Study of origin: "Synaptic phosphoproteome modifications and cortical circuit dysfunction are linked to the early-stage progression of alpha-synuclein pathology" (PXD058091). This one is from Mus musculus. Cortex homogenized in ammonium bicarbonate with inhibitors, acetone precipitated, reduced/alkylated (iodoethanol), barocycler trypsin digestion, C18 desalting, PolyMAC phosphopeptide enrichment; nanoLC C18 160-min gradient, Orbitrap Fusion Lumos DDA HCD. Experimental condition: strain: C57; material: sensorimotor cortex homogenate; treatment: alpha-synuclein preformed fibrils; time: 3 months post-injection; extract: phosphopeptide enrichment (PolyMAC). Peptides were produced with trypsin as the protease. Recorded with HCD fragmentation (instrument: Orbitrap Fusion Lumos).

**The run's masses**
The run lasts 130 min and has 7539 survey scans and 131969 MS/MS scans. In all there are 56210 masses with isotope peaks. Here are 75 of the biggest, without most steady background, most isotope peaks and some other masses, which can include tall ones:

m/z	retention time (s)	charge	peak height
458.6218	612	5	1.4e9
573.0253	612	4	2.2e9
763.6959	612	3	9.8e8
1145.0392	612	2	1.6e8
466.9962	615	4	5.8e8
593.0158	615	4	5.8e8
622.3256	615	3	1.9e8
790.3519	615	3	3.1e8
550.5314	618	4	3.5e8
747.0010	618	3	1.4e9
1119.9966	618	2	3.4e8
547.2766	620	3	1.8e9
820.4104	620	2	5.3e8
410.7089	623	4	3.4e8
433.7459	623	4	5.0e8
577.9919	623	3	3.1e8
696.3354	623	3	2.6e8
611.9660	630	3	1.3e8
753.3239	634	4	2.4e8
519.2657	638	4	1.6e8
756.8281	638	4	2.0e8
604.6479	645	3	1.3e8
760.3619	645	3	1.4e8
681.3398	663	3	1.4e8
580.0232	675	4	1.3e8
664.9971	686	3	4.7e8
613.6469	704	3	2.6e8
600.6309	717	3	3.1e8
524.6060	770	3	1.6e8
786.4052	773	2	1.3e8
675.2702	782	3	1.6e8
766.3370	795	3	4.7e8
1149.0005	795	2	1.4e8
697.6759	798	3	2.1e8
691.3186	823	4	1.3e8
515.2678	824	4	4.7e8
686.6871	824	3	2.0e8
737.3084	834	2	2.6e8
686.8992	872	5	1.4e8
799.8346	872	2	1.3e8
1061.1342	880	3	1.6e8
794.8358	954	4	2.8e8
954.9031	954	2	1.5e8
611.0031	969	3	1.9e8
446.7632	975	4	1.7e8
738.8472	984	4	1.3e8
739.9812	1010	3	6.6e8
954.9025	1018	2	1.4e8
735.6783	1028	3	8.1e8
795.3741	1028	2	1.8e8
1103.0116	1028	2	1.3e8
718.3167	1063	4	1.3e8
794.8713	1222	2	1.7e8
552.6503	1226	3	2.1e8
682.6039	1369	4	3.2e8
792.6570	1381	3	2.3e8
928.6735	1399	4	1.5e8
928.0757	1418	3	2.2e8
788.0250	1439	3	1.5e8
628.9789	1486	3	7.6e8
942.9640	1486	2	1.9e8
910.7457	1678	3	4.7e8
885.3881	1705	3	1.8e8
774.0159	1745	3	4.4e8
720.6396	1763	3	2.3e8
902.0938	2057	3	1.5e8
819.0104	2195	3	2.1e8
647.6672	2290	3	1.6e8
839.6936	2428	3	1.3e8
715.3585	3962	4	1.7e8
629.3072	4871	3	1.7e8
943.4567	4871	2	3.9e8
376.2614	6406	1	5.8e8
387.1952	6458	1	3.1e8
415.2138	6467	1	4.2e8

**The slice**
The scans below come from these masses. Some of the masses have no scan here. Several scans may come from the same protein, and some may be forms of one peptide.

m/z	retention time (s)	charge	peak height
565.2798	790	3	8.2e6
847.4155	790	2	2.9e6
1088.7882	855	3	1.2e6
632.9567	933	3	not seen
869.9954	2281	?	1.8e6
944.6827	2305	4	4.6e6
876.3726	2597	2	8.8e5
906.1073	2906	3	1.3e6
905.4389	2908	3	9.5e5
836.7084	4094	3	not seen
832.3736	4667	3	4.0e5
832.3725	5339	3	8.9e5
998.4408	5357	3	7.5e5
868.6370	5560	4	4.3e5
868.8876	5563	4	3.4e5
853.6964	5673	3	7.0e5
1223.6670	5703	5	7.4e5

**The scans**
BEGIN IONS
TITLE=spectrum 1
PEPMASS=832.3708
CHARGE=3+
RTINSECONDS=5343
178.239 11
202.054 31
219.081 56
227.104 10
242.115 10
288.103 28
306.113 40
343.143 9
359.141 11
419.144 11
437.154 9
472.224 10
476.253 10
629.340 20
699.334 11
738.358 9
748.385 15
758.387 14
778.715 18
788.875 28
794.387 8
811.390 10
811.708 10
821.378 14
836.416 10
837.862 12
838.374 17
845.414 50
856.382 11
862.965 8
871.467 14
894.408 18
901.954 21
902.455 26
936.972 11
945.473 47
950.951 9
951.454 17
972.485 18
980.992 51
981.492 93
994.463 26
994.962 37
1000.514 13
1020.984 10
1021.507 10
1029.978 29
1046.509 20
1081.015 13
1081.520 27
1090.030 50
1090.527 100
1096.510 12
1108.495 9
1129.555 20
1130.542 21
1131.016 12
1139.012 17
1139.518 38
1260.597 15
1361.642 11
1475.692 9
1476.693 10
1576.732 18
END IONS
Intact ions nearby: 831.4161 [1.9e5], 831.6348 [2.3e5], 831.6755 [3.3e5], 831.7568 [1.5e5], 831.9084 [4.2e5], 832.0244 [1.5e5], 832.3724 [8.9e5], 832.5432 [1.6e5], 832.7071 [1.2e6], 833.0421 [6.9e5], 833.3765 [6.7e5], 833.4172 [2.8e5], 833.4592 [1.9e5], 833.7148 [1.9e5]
Interpretation: AM[+15.9949]SMASILTNTMEELEES[+79.9663]RQK
Confidence in the match: confident
Alternative assignments: none found
From: Sodium channel protein type 2 subunit alpha (Scn2a, B1AWN6)
Fragment ions:
mz,ion
219.081,b2+
242.115,b3-CH4SO+
288.103,b3-H2O+
306.113,b3+
419.144,b4-H2O+
437.154,b4+
629.340,y5-H3PO4+
758.387,y6-H3PO4+
788.875,y13-H3PO4++
837.862,y13++
845.414,y14-H3PO4++
871.467,y7-H3PO4+
894.408,y14++
901.954,y15-H3PO4++
902.455,y15-H3PO4++ M+1
945.473,y16-H3PO4++
950.951,y15++
951.454,y15++ M+1
972.485,b10-CH4SO+
980.992,y17-H3PO4++
981.492,y17-H3PO4++ M+1
994.463,y16++
994.962,y16++ M+1
1000.514,y8-H3PO4+
1020.984,y17-H2O++
1029.978,y17++
1046.509,y18-H3PO4++
1090.030,y19-H3PO4++
1090.527,y19-H3PO4++ M+1
1129.555,y9-H3PO4+
1139.012,y19++
1139.518,y19++ M+1
1260.597,y10-H3PO4+
1361.642,y11-H3PO4+
1475.692,y12-H3PO4+
1476.693,y12-H3PO4+ M+1
1576.732,y13-H3PO4+

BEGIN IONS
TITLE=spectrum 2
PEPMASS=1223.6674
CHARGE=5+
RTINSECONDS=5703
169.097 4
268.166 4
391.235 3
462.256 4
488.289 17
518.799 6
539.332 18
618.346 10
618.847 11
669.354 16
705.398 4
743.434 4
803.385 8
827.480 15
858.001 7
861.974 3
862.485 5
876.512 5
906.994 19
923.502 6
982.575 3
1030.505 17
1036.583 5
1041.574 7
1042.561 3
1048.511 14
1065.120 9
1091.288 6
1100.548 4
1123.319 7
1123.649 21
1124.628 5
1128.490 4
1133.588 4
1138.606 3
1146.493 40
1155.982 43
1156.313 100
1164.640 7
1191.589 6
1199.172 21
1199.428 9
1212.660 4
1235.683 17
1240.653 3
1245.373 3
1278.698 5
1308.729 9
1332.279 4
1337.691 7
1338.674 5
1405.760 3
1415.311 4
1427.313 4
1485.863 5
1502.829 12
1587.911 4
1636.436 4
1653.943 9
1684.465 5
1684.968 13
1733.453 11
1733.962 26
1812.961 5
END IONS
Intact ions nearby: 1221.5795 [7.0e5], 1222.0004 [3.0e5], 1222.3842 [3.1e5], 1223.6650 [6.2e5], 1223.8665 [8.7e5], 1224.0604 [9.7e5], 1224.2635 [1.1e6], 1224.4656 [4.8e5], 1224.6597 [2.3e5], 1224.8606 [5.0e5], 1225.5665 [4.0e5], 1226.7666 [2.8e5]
Interpretation: not identified

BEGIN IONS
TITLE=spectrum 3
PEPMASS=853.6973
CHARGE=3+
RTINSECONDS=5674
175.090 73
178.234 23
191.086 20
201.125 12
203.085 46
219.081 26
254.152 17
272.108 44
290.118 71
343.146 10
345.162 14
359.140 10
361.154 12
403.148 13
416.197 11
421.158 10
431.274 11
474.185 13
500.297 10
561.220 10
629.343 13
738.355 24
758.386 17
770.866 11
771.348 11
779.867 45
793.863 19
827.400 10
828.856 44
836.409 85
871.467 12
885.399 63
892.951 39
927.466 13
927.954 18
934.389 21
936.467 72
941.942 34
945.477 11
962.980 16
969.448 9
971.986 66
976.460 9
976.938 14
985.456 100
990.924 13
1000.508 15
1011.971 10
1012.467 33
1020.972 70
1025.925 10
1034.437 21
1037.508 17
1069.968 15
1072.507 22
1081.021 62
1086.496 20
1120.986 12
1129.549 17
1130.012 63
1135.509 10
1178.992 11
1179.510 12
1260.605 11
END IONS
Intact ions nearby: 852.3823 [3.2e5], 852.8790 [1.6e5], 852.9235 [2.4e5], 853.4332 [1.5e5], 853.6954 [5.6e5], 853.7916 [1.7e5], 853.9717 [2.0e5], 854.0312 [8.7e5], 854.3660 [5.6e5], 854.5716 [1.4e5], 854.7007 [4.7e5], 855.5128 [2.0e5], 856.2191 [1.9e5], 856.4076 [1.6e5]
Interpretation: AMSMASILT[+79.9663]NTMEELEES[+79.9663]RQK
Confidence in the match: leaning
Alternative assignments: AMSMASILTNT[+79.9663]MEELEES[+79.9663]RQK, doubtful
From: Sodium channel protein type 2 subunit alpha (Scn2a, B1AWN6)
Fragment ions for the first candidate:
mz,ion
175.090,a2+
191.086,int MS-CO
201.125,int SI
203.085,b2+
219.081,int MS
272.108,b3-H2O+
290.118,b3+
403.148,b4-H2O+
421.158,b4+
431.274,y3+
474.185,b5-H2O+
500.297,y4-H3PO4+
561.220,b6-H2O+
629.343,y5-H3PO4+
738.355,y12-H3PO4++
758.386,y6-H3PO4+
828.856,y13-H3PO4++
871.467,y7-H3PO4+
885.399,y14-H3PO4++
934.389,y14++
941.942,y15-H3PO4++
969.448,y7+
985.456,y16-H3PO4++
990.924,y15++
1000.508,y8-H3PO4+
1020.972,y17-H3PO4++
1025.925,y16-NH3++
1034.437,y16++
1069.968,y17++
1086.496,y18-H3PO4++
1129.549,y9-H3PO4+
1130.012,y19-H3PO4++
1178.992,y19++
1260.605,y10-H3PO4+

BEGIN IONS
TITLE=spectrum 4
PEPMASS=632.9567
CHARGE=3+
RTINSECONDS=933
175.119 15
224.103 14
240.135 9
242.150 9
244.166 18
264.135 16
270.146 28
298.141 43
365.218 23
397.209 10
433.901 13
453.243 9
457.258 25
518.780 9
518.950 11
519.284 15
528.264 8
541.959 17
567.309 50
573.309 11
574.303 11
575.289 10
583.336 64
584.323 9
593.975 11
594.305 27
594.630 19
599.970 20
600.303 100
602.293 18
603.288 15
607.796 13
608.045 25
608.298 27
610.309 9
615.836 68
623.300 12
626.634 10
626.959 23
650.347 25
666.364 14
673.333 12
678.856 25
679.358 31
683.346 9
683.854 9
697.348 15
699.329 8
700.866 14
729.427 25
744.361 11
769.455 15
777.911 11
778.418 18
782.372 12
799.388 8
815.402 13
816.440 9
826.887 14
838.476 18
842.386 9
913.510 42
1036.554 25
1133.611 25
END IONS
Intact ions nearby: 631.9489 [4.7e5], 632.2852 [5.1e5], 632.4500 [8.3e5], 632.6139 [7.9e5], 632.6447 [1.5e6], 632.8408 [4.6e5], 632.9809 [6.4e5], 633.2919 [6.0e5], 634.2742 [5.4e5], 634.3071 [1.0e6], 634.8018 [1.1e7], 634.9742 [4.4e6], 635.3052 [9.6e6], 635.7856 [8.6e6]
Interpretation: KQQEEAQAAAAAAS[+79.9663]AESR
Confidence in the match: leaning
Alternative assignments: KQQEEAQAAAAAASAES[+79.9663]R, doubtful
From: Sodium channel protein type 2 subunit alpha (Scn2a, B1AWN6)
Fragment ions for the first candidate:
mz,ion
175.119,y1+
240.135,b2-NH3+
528.264,b10++
600.303,prec-H3PO4+++
602.293,y6-H3PO4+
626.959,prec-H2O+++
673.333,y7-H3PO4+
744.361,y8-H3PO4+
815.402,y9-H3PO4+
842.386,b7+

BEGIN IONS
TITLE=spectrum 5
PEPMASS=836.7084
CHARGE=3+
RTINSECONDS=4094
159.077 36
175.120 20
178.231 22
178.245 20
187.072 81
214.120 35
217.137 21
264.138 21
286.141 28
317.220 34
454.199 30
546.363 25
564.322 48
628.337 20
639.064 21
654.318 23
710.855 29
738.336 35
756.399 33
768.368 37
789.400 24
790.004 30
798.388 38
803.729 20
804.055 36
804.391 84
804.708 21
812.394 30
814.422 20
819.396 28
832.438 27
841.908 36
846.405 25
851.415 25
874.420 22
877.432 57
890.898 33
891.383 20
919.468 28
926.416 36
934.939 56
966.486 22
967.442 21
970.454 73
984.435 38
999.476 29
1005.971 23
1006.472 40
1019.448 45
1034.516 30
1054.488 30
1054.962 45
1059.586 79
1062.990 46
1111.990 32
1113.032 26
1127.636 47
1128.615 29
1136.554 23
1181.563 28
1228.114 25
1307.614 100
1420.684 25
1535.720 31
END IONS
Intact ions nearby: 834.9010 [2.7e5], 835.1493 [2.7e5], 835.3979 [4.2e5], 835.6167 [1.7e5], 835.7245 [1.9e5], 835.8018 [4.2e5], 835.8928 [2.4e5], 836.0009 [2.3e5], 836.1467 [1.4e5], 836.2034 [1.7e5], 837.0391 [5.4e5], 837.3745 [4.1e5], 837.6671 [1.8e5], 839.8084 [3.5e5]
Interpretation: GEVNAADAFDIGS[+79.9663]FDEEDTKGIK
Confidence in the match: confident
Alternative assignments: none found
From: Beta-adrenergic receptor kinase 1 (Grk2, Q99MK8) (or a close relative)
Fragment ions:
mz,ion
159.077,a2+
187.072,b2+
214.120,int VN
286.141,b3+
317.220,y3+
454.199,b5-NH3+
546.363,y5+
654.318,y12-H3PO4++
710.855,y13-H3PO4++
768.368,y14-H3PO4++
804.055,prec-H3PO4+++
804.391,prec-H3PO4+++ M+1
841.908,y15-H3PO4++
877.432,y16-H3PO4++
890.898,y15++
919.468,y8+
926.416,y16++
934.939,y17-H3PO4++
970.454,y18-H3PO4++
1005.971,y19-H3PO4++
1006.472,y19-H3PO4++ M+1
1019.448,y18++
1034.516,y9+
1054.962,y19++
1062.990,y20-H3PO4++
1111.990,y20++
1181.563,y10+
1307.614,y12-H3PO4+
1420.684,y13-H3PO4+
1535.720,y14-H3PO4+

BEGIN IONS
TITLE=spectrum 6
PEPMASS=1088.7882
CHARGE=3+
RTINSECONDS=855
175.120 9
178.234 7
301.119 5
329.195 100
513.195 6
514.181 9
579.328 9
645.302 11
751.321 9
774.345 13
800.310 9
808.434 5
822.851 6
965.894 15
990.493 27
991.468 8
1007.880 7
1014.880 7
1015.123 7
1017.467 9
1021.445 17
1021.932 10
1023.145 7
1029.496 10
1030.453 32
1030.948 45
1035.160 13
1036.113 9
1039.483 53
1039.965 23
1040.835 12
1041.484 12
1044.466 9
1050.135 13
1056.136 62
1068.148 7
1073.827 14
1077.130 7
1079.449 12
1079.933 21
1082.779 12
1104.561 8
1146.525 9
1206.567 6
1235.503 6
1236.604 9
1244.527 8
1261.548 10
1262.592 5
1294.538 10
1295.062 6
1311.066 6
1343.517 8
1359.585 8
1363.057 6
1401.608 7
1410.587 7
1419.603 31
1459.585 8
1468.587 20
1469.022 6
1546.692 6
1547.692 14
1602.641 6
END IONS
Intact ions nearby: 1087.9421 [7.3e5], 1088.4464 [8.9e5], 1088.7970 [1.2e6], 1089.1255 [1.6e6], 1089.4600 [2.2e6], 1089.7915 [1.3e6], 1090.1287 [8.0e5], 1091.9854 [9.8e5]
Interpretation: LSLQHTQQNADGQEDGESERNS[+79.9663]DGSGDPGR
Confidence in the match: tentative
Alternative assignments: LSLQHTQQNADGQEDGES[+79.9663]ERNSDGSGDPGR, tentative
From: Carboxyl-terminal PDZ ligand of neuronal nitric oxide synthase protein (Nos1ap, Q9D3A8)
Fragment ions for the first candidate:
mz,ion
175.120,y1+
329.195,y3+
579.328,b5+
645.302,y7+
751.321,y15-H3PO4++
800.310,y15++
808.434,b7+
965.894,y19-H3PO4++
1014.880,y19++
1056.136,prec-H3PO4+++
1082.779,prec-H2O+++
1104.561,b10-NH3+
1236.604,b11+
1261.548,b23-H3PO4++
1294.538,y25-H3PO4++
1343.517,y25++
1363.057,y26-H3PO4++
1419.603,b27-H3PO4++
1459.585,b27-H2O++
1468.587,b27++

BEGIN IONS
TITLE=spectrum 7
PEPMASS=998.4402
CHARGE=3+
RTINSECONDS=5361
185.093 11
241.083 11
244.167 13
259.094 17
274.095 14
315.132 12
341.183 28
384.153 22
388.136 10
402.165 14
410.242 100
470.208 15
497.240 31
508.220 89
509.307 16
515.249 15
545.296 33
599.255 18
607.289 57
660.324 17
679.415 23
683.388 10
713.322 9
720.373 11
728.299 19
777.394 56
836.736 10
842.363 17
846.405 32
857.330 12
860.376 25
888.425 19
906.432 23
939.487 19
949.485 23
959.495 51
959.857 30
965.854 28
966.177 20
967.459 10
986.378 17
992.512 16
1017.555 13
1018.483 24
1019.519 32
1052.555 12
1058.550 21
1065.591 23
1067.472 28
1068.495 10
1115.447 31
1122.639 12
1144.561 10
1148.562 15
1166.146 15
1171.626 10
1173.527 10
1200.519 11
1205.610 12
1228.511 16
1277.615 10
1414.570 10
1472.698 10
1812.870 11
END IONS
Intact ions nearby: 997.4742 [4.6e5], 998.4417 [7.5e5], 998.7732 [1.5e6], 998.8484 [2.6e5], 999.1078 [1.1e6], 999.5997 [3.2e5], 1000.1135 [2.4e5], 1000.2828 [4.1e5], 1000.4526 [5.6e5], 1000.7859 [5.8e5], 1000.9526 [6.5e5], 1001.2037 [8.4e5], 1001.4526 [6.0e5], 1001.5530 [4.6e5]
Interpretation: ADQSISEEPGWEEEEEELEGIVPS[+79.9663]PK
Confidence in the match: confident
Alternative assignments: none found
From: BSD domain-containing protein 1 (Bsdc1, Q80Y55)
Fragment ions:
mz,ion
241.083,int EE-H2O
244.167,y2+
259.094,int EE
315.132,b3+
384.153,b4-H2O+
388.136,int EEE
402.165,b4+
410.242,y4-H3PO4+
470.208,int EPGW
497.240,b5-H2O+
508.220,y4+
509.307,y5-H3PO4+
515.249,b5+
607.289,y5+
679.415,y7-H3PO4+
713.322,b7-H2O+
720.373,y6+
777.394,y7+
842.363,b8-H2O+
860.376,b8+
888.425,y8-H2O+
906.432,y8+
1018.483,y18-H3PO4++
1019.519,y9+
1067.472,y18++
1148.562,y10+
1200.519,b11+
1277.615,y11+

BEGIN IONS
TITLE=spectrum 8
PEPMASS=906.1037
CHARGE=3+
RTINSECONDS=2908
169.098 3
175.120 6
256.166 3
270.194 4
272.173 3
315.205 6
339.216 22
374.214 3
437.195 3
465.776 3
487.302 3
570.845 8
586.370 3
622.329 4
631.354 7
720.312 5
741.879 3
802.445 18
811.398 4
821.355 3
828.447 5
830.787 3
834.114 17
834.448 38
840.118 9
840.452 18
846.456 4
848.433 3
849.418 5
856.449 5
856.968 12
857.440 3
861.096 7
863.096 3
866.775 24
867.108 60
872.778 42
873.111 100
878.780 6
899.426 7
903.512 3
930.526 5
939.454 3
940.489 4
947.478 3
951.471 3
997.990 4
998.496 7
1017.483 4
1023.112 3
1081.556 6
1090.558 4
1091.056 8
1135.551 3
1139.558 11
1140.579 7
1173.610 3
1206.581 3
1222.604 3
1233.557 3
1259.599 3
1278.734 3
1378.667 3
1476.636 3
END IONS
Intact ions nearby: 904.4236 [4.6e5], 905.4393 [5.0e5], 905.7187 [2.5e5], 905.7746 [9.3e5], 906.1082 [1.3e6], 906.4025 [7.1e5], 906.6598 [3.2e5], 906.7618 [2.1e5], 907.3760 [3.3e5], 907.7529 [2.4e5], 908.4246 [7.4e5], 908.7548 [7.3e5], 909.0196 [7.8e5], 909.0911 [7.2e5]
Interpretation: RIS[+79.9663]PADTPVSESSS[+79.9663]PLKSEVLAQR picked at isotope +2
Confidence in the match: leaning
Alternative assignments: RIS[+79.9663]PADTPVSESS[+79.9663]SPLKSEVLAQR picked at isotope +2, doubtful; RIS[+79.9663]PADTPVSES[+79.9663]SSPLKSEVLAQR picked at isotope +2, doubtful
From: T-box brain protein 1 (Tbr1, Q64336)
Fragment ions for the first candidate:
mz,ion
175.120,y1+
270.194,b2+
339.216,b3-H3PO4+
374.214,y3+
437.195,b3+
465.776,y8++
487.302,y4+
570.845,y10++
586.370,y5+
622.329,b6-H3PO4+
720.312,b6+
802.445,y7+
821.355,b7+
849.418,y15++
872.778,prec-H3PO4+++
873.111,prec-H3PO4+++ M+1
899.426,prec-H2O+++
930.526,y8+
947.478,y17++
951.471,b18-H3PO4++
997.990,y18++
998.496,y18++ M+1
1017.483,b9+
1090.558,y21-H3PO4++
1091.056,y21-H3PO4++ M+1
1139.558,y21++
1206.581,b22++
1222.604,b12-H3PO4+
1233.557,b11+
1476.636,b14-H3PO4+

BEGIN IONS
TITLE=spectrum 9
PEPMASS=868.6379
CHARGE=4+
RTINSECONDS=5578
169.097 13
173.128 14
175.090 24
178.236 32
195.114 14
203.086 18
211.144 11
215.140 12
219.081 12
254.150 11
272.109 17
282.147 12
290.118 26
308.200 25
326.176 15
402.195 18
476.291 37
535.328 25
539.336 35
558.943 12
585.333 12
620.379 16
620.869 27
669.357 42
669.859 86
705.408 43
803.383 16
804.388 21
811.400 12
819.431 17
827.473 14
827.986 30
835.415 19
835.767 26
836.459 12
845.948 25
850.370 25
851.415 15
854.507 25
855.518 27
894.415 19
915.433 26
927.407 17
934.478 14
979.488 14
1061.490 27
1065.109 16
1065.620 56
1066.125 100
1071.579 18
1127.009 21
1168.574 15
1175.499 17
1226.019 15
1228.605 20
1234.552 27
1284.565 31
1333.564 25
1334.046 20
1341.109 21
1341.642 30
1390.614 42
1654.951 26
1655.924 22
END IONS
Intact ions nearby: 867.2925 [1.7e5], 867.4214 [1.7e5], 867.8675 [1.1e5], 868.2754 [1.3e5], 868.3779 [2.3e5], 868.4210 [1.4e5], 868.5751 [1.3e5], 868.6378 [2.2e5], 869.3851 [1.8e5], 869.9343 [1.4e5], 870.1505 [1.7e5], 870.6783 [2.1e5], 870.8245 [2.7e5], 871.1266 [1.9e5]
Interpretation: AMSMASILTNTMEELEESRQKC[+57.0215]PPC[+57.0215]WY[+79.9663]K picked at isotope +1
Confidence in the match: tentative
Alternative assignments: none found
From: Sodium channel protein type 2 subunit alpha (Scn2a, B1AWN6), if the peptide is right
Fragment ions:
mz,ion
175.090,a2+
203.086,b2+
272.109,b3-H2O+
290.118,b3+
1127.009,b20++
1175.499,y17++
1226.019,y18++
1333.564,y20++

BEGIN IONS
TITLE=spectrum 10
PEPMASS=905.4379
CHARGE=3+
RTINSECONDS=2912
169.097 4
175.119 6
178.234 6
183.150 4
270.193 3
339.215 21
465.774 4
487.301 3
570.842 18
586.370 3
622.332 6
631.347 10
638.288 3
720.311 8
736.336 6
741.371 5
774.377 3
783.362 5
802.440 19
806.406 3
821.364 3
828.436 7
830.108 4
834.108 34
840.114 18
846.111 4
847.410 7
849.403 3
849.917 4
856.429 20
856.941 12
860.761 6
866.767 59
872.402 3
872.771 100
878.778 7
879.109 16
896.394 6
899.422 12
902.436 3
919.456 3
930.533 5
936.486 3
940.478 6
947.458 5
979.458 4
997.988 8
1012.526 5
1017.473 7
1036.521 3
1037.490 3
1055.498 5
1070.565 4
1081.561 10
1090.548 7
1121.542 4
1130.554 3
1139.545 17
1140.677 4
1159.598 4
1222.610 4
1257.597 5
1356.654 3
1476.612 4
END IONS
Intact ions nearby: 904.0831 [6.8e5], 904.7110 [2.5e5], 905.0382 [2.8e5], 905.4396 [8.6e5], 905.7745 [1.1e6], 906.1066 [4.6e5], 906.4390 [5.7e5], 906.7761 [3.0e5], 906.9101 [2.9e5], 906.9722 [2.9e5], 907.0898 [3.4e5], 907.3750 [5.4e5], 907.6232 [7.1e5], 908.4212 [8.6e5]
Interpretation: RIS[+79.9663]PADTPVSESSS[+79.9663]PLKSEVLAQR
Confidence in the match: leaning
Alternative assignments: RIS[+79.9663]PADTPVSESS[+79.9663]SPLKSEVLAQR, doubtful; RIS[+79.9663]PADTPVSES[+79.9663]SSPLKSEVLAQR, doubtful
From: T-box brain protein 1 (Tbr1, Q64336)
Fragment ions for the first candidate:
mz,ion
169.097,int PA
175.119,y1+
270.193,b2+
339.215,b3-H3PO4+
465.774,y8++
487.301,y4+
570.842,y10++
586.370,y5+
622.332,b6-H3PO4+
720.311,b6+
741.371,y13++
802.440,y7+
821.364,b7+
849.403,y15++
872.771,prec-H3PO4+++
899.422,prec-H2O+++
930.533,y8+
947.458,y17++
997.988,y18++
1017.473,b9+
1055.498,y19++
1090.548,y21-H3PO4++
1130.554,y21-H2O++
1139.545,y21++
1140.677,y10+
1222.610,b12-H3PO4+
1476.612,b14-H3PO4+

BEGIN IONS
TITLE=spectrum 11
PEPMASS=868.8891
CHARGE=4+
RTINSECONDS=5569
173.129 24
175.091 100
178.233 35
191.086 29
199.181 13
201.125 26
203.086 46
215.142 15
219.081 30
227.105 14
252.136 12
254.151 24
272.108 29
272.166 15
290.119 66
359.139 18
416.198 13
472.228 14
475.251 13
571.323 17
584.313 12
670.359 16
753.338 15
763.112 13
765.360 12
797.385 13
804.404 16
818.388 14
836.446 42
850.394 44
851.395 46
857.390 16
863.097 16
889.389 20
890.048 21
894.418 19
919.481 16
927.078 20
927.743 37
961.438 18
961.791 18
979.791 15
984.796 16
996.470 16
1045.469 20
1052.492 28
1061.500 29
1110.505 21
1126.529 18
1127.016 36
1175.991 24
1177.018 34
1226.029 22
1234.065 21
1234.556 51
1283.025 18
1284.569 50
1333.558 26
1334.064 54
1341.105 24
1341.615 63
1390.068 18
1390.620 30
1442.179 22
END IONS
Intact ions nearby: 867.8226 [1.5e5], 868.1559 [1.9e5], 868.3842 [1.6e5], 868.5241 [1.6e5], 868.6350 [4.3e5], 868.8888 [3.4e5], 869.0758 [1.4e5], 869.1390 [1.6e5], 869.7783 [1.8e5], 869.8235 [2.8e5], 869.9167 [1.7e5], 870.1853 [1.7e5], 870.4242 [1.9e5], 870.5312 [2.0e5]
Interpretation: AMSMASILTNTMEELEES[+79.9663]RQKC[+57.0215]PPC[+57.0215]WYK picked at isotope +2
Confidence in the match: fairly confident
Alternative assignments: AMSMASILTNT[+79.9663]MEELEESRQKC[+57.0215]PPC[+57.0215]WYK picked at isotope +2, doubtful
From: Sodium channel protein type 2 subunit alpha (Scn2a, B1AWN6)
Fragment ions for the first candidate:
mz,ion
175.091,a2+
203.086,b2+
272.108,b3-H2O+
290.119,b3+
753.338,y5+
850.394,y6+
851.395,y6+ M+1
889.389,y20+++
927.078,y21+++
996.470,y15-H3PO4++
1177.018,y18-H3PO4++
1226.029,y18++
1234.065,y19-H3PO4++
1234.556,b12-H2O+
1283.025,y19++
1284.569,y20-H3PO4++
1333.558,y20++
1334.064,y20++ M+1
1341.105,y21-H3PO4++
1341.615,y21-H3PO4++ M+1

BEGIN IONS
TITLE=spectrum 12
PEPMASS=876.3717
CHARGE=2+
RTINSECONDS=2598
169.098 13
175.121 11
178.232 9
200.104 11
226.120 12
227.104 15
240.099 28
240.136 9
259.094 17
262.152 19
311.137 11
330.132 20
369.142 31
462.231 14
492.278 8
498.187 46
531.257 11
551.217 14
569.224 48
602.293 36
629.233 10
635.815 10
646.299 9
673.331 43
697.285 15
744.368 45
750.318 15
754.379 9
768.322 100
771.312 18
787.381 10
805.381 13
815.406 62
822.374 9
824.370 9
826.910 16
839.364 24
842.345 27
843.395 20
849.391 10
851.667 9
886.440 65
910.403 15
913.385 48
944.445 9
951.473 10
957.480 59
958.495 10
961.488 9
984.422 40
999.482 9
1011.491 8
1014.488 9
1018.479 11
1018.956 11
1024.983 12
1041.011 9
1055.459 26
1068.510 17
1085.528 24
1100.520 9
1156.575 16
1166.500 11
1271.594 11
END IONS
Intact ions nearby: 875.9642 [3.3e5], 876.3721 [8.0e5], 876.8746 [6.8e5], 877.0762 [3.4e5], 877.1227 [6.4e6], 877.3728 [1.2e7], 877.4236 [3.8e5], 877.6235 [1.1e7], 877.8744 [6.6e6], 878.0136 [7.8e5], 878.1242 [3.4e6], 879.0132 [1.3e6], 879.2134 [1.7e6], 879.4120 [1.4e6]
Interpretation: [-17.0265]-QQEEAQAAAAAAS[+79.9663]AESR
Confidence in the match: confident
Alternative assignments: none found
From: Sodium channel protein type 2 subunit alpha (Scn2a, B1AWN6)
Fragment ions:
mz,ion
175.121,y1+
200.104,int AQ
240.099,b2+
259.094,int EE
262.152,y2+
330.132,int EEA
369.142,b3+
462.231,y4+
498.187,b4+
531.257,y5-H3PO4+
551.217,b5-H2O+
569.224,b5+
602.293,y6-H3PO4+
629.233,y5+
673.331,y7-H3PO4+
697.285,b6+
744.368,y8-H3PO4+
750.318,b7-H2O+
768.322,b7+
771.312,y7+
815.406,y9-H3PO4+
839.364,b8+
842.345,y8+
886.440,y10-H3PO4+
910.403,b9+
913.385,y9+
957.480,y11-H3PO4+
984.422,y10+
1055.459,y11+
1085.528,y12-H3PO4+
1156.575,y13-H3PO4+
1166.500,y12-NH3+

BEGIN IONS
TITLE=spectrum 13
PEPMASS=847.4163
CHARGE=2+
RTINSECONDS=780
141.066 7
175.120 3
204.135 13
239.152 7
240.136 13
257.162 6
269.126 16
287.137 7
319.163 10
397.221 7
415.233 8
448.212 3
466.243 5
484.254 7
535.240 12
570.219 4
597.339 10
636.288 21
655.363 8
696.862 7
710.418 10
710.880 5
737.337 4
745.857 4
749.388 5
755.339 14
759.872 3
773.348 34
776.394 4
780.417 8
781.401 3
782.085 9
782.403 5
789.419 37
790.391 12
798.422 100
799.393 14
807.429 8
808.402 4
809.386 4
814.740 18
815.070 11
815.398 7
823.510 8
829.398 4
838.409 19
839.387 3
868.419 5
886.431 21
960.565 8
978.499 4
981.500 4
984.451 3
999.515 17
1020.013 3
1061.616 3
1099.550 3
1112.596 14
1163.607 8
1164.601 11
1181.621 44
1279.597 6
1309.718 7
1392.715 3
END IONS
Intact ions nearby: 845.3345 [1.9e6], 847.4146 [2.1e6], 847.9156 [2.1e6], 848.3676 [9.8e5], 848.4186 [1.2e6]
Interpretation: GTQKS[+79.9663]IIIHTSEDGK
Confidence in the match: confident
Alternative assignments: none found
From: Cannabinoid receptor 1 (Cnr1, P47746)
Fragment ions:
mz,ion
141.066,b2-H2O+
204.135,y2+
257.162,int QK
269.126,b3-H2O+
287.137,b3+
319.163,y3+
397.221,b4-H2O+
415.233,b4+
448.212,y4+
484.254,b5-H3PO4+
535.240,y5+
597.339,b6-H3PO4+
636.288,y6+
655.363,y12-H3PO4++
696.862,b13-H3PO4++
710.418,b7-H3PO4+
737.337,b13-NH3++
745.857,b13++
755.339,y7-H2O+
759.872,y13-NH3++
773.348,y7+
790.391,b7-H2O+
798.422,prec-H3PO4++
808.402,b7+
823.510,b8-H3PO4+
838.409,prec-H2O++
868.419,y8-H2O+
886.431,y8+
960.565,b9-H3PO4+
981.500,y9-H2O+
999.515,y9+
1061.616,b10-H3PO4+
1112.596,y10+
1181.621,y11-H3PO4+
1279.597,y11+
1309.718,y12-H3PO4+
1392.715,b13-H3PO4+

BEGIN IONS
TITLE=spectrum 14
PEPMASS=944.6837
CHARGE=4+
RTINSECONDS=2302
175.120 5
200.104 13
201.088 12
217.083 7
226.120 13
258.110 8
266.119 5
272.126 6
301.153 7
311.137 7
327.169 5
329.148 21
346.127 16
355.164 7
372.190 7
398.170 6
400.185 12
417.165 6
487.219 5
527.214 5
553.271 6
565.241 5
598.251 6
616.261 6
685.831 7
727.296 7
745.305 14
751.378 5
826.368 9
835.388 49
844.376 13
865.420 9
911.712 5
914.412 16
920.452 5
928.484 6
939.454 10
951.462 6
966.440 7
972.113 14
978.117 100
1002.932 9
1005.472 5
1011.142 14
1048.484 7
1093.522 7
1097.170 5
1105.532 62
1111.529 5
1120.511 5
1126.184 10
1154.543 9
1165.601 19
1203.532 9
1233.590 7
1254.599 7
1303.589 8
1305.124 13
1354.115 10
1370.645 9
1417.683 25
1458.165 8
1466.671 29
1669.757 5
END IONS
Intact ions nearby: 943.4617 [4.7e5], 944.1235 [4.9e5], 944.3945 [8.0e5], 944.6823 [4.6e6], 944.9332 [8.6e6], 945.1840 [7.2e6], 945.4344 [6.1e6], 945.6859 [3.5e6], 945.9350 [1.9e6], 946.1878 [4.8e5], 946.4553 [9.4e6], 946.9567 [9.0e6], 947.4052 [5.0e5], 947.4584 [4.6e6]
Interpretation: AGAEASEEVPQTSLSSARPGT[+79.9663]PSDHQPQEATQFER
Confidence in the match: leaning
Alternative assignments: AGAEASEEVPQTSLS[+79.9663]SARPGTPSDHQPQEATQFER, doubtful; AGAEASEEVPQTSLSS[+79.9663]ARPGTPSDHQPQEATQFER, doubtful
From: GRB10-interacting GYF protein 2 (Gigyf2, Q6Y7W8)
Fragment ions for the first candidate:
mz,ion
175.120,y1+
200.104,b3+
201.088,int AE
217.083,int SE
226.120,y3++
258.110,int QE
272.126,int AEA
301.153,a4+
311.137,b4-H2O+
327.169,int PQT
329.148,b4+
346.127,int SEE
355.164,int PQE
372.190,a5+
400.185,b5+
417.165,int EASE
487.219,b6+
553.271,y9++
565.241,int PSDHQ
598.251,b7-H2O+
616.261,b7+
685.831,y11++
727.296,b8-H2O+
745.305,b8+
751.378,y6+
826.368,b9-H2O+
835.388,y14++
844.376,b9+
978.117,y26+++
1002.932,y17++
1011.142,y27+++
1097.170,y29+++
1105.532,y9+
1126.184,y30+++
1154.543,b24-H3PO4++
1203.532,b24++
1233.590,y10+
1254.599,y23-H3PO4++
1303.589,y23++
1305.124,y24-H3PO4++
1354.115,y24++
1370.645,b14+
1417.683,y26-H3PO4++
1458.165,y26-NH3++
1466.671,y26++
1669.757,y14+

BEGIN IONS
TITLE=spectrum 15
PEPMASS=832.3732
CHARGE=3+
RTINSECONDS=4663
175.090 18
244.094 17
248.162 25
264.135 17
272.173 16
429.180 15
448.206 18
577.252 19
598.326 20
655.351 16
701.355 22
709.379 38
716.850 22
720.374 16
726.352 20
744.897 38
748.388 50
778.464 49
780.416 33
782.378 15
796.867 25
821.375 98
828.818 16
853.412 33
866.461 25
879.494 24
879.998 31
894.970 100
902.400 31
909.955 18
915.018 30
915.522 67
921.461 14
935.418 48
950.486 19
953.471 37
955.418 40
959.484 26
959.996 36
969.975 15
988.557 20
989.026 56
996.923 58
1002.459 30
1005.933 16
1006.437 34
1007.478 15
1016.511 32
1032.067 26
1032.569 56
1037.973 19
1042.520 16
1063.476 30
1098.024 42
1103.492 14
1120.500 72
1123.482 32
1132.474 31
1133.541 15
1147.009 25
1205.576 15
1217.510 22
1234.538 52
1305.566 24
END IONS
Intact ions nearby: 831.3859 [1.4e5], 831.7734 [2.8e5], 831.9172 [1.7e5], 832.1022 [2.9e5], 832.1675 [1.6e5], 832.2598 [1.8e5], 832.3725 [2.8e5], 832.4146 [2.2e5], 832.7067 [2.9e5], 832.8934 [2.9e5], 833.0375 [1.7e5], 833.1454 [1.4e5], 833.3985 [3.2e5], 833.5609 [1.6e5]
Interpretation: AMSMASILTNTM[+15.9949]EELEES[+79.9663]RQK
Confidence in the match: fairly confident
Alternative assignments: none found
From: Sodium channel protein type 2 subunit alpha (Scn2a, B1AWN6)
Fragment ions:
mz,ion
175.090,a2+
796.867,y13-H3PO4++
853.412,y14-H3PO4++
902.400,y14++
909.955,y15-H3PO4++
953.471,y16-H3PO4++
1002.459,y16++
1037.973,y17++
1098.024,y19-H3PO4++
1103.492,y18++
1147.009,y19++

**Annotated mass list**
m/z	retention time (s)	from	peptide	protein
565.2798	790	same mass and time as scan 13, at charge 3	GTQKS[+79.9663]IIIHTSEDGK	Cnr1
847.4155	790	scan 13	GTQKS[+79.9663]IIIHTSEDGK	Cnr1
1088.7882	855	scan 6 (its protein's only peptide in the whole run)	LSLQHTQQNADGQEDGESERNS[+79.9663]DGSGDPGR (site uncertain)	Nos1ap (rests on one peptide)
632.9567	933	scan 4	KQQEEAQAAAAAAS[+79.9663]AESR (site uncertain)	Scn2a
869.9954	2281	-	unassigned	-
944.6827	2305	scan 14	AGAEASEEVPQTSLSSARPGT[+79.9663]PSDHQPQEATQFER (site uncertain)	Gigyf2
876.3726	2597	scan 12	[-17.0265]-QQEEAQAAAAAAS[+79.9663]AESR	Scn2a
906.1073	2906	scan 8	RIS[+79.9663]PADTPVSESSS[+79.9663]PLKSEVLAQR picked at isotope +2 (site uncertain)	Tbr1
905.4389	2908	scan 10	RIS[+79.9663]PADTPVSESSS[+79.9663]PLKSEVLAQR (site uncertain)	Tbr1
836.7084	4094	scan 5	GEVNAADAFDIGS[+79.9663]FDEEDTKGIK	Grk2 (or a close relative)
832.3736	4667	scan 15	AMSMASILTNTM[+15.9949]EELEES[+79.9663]RQK	Scn2a
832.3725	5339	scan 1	AM[+15.9949]SMASILTNTMEELEES[+79.9663]RQK	Scn2a
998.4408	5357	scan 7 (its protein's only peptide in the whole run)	ADQSISEEPGWEEEEEELEGIVPS[+79.9663]PK	Bsdc1 (rests on one peptide)
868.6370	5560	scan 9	AMSMASILTNTMEELEESRQKC[+57.0215]PPC[+57.0215]WY[+79.9663]K picked at isotope +1 (uncertain)	Scn2a, if the peptide is right
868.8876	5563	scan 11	AMSMASILTNTMEELEES[+79.9663]RQKC[+57.0215]PPC[+57.0215]WYK picked at isotope +2 (site uncertain)	Scn2a
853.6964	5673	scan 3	AMSMASILT[+79.9663]NTMEELEES[+79.9663]RQK (site uncertain)	Scn2a
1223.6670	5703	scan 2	unassigned	-

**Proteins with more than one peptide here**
- Scans 1, 3, 4, 11, 12 and 15: 4 peptides of Sodium channel protein type 2 subunit alpha (Scn2a, B1AWN6). These scans cover residues 455-472 and 705-732 of its 2006 residues. Scan 9 may belong here too.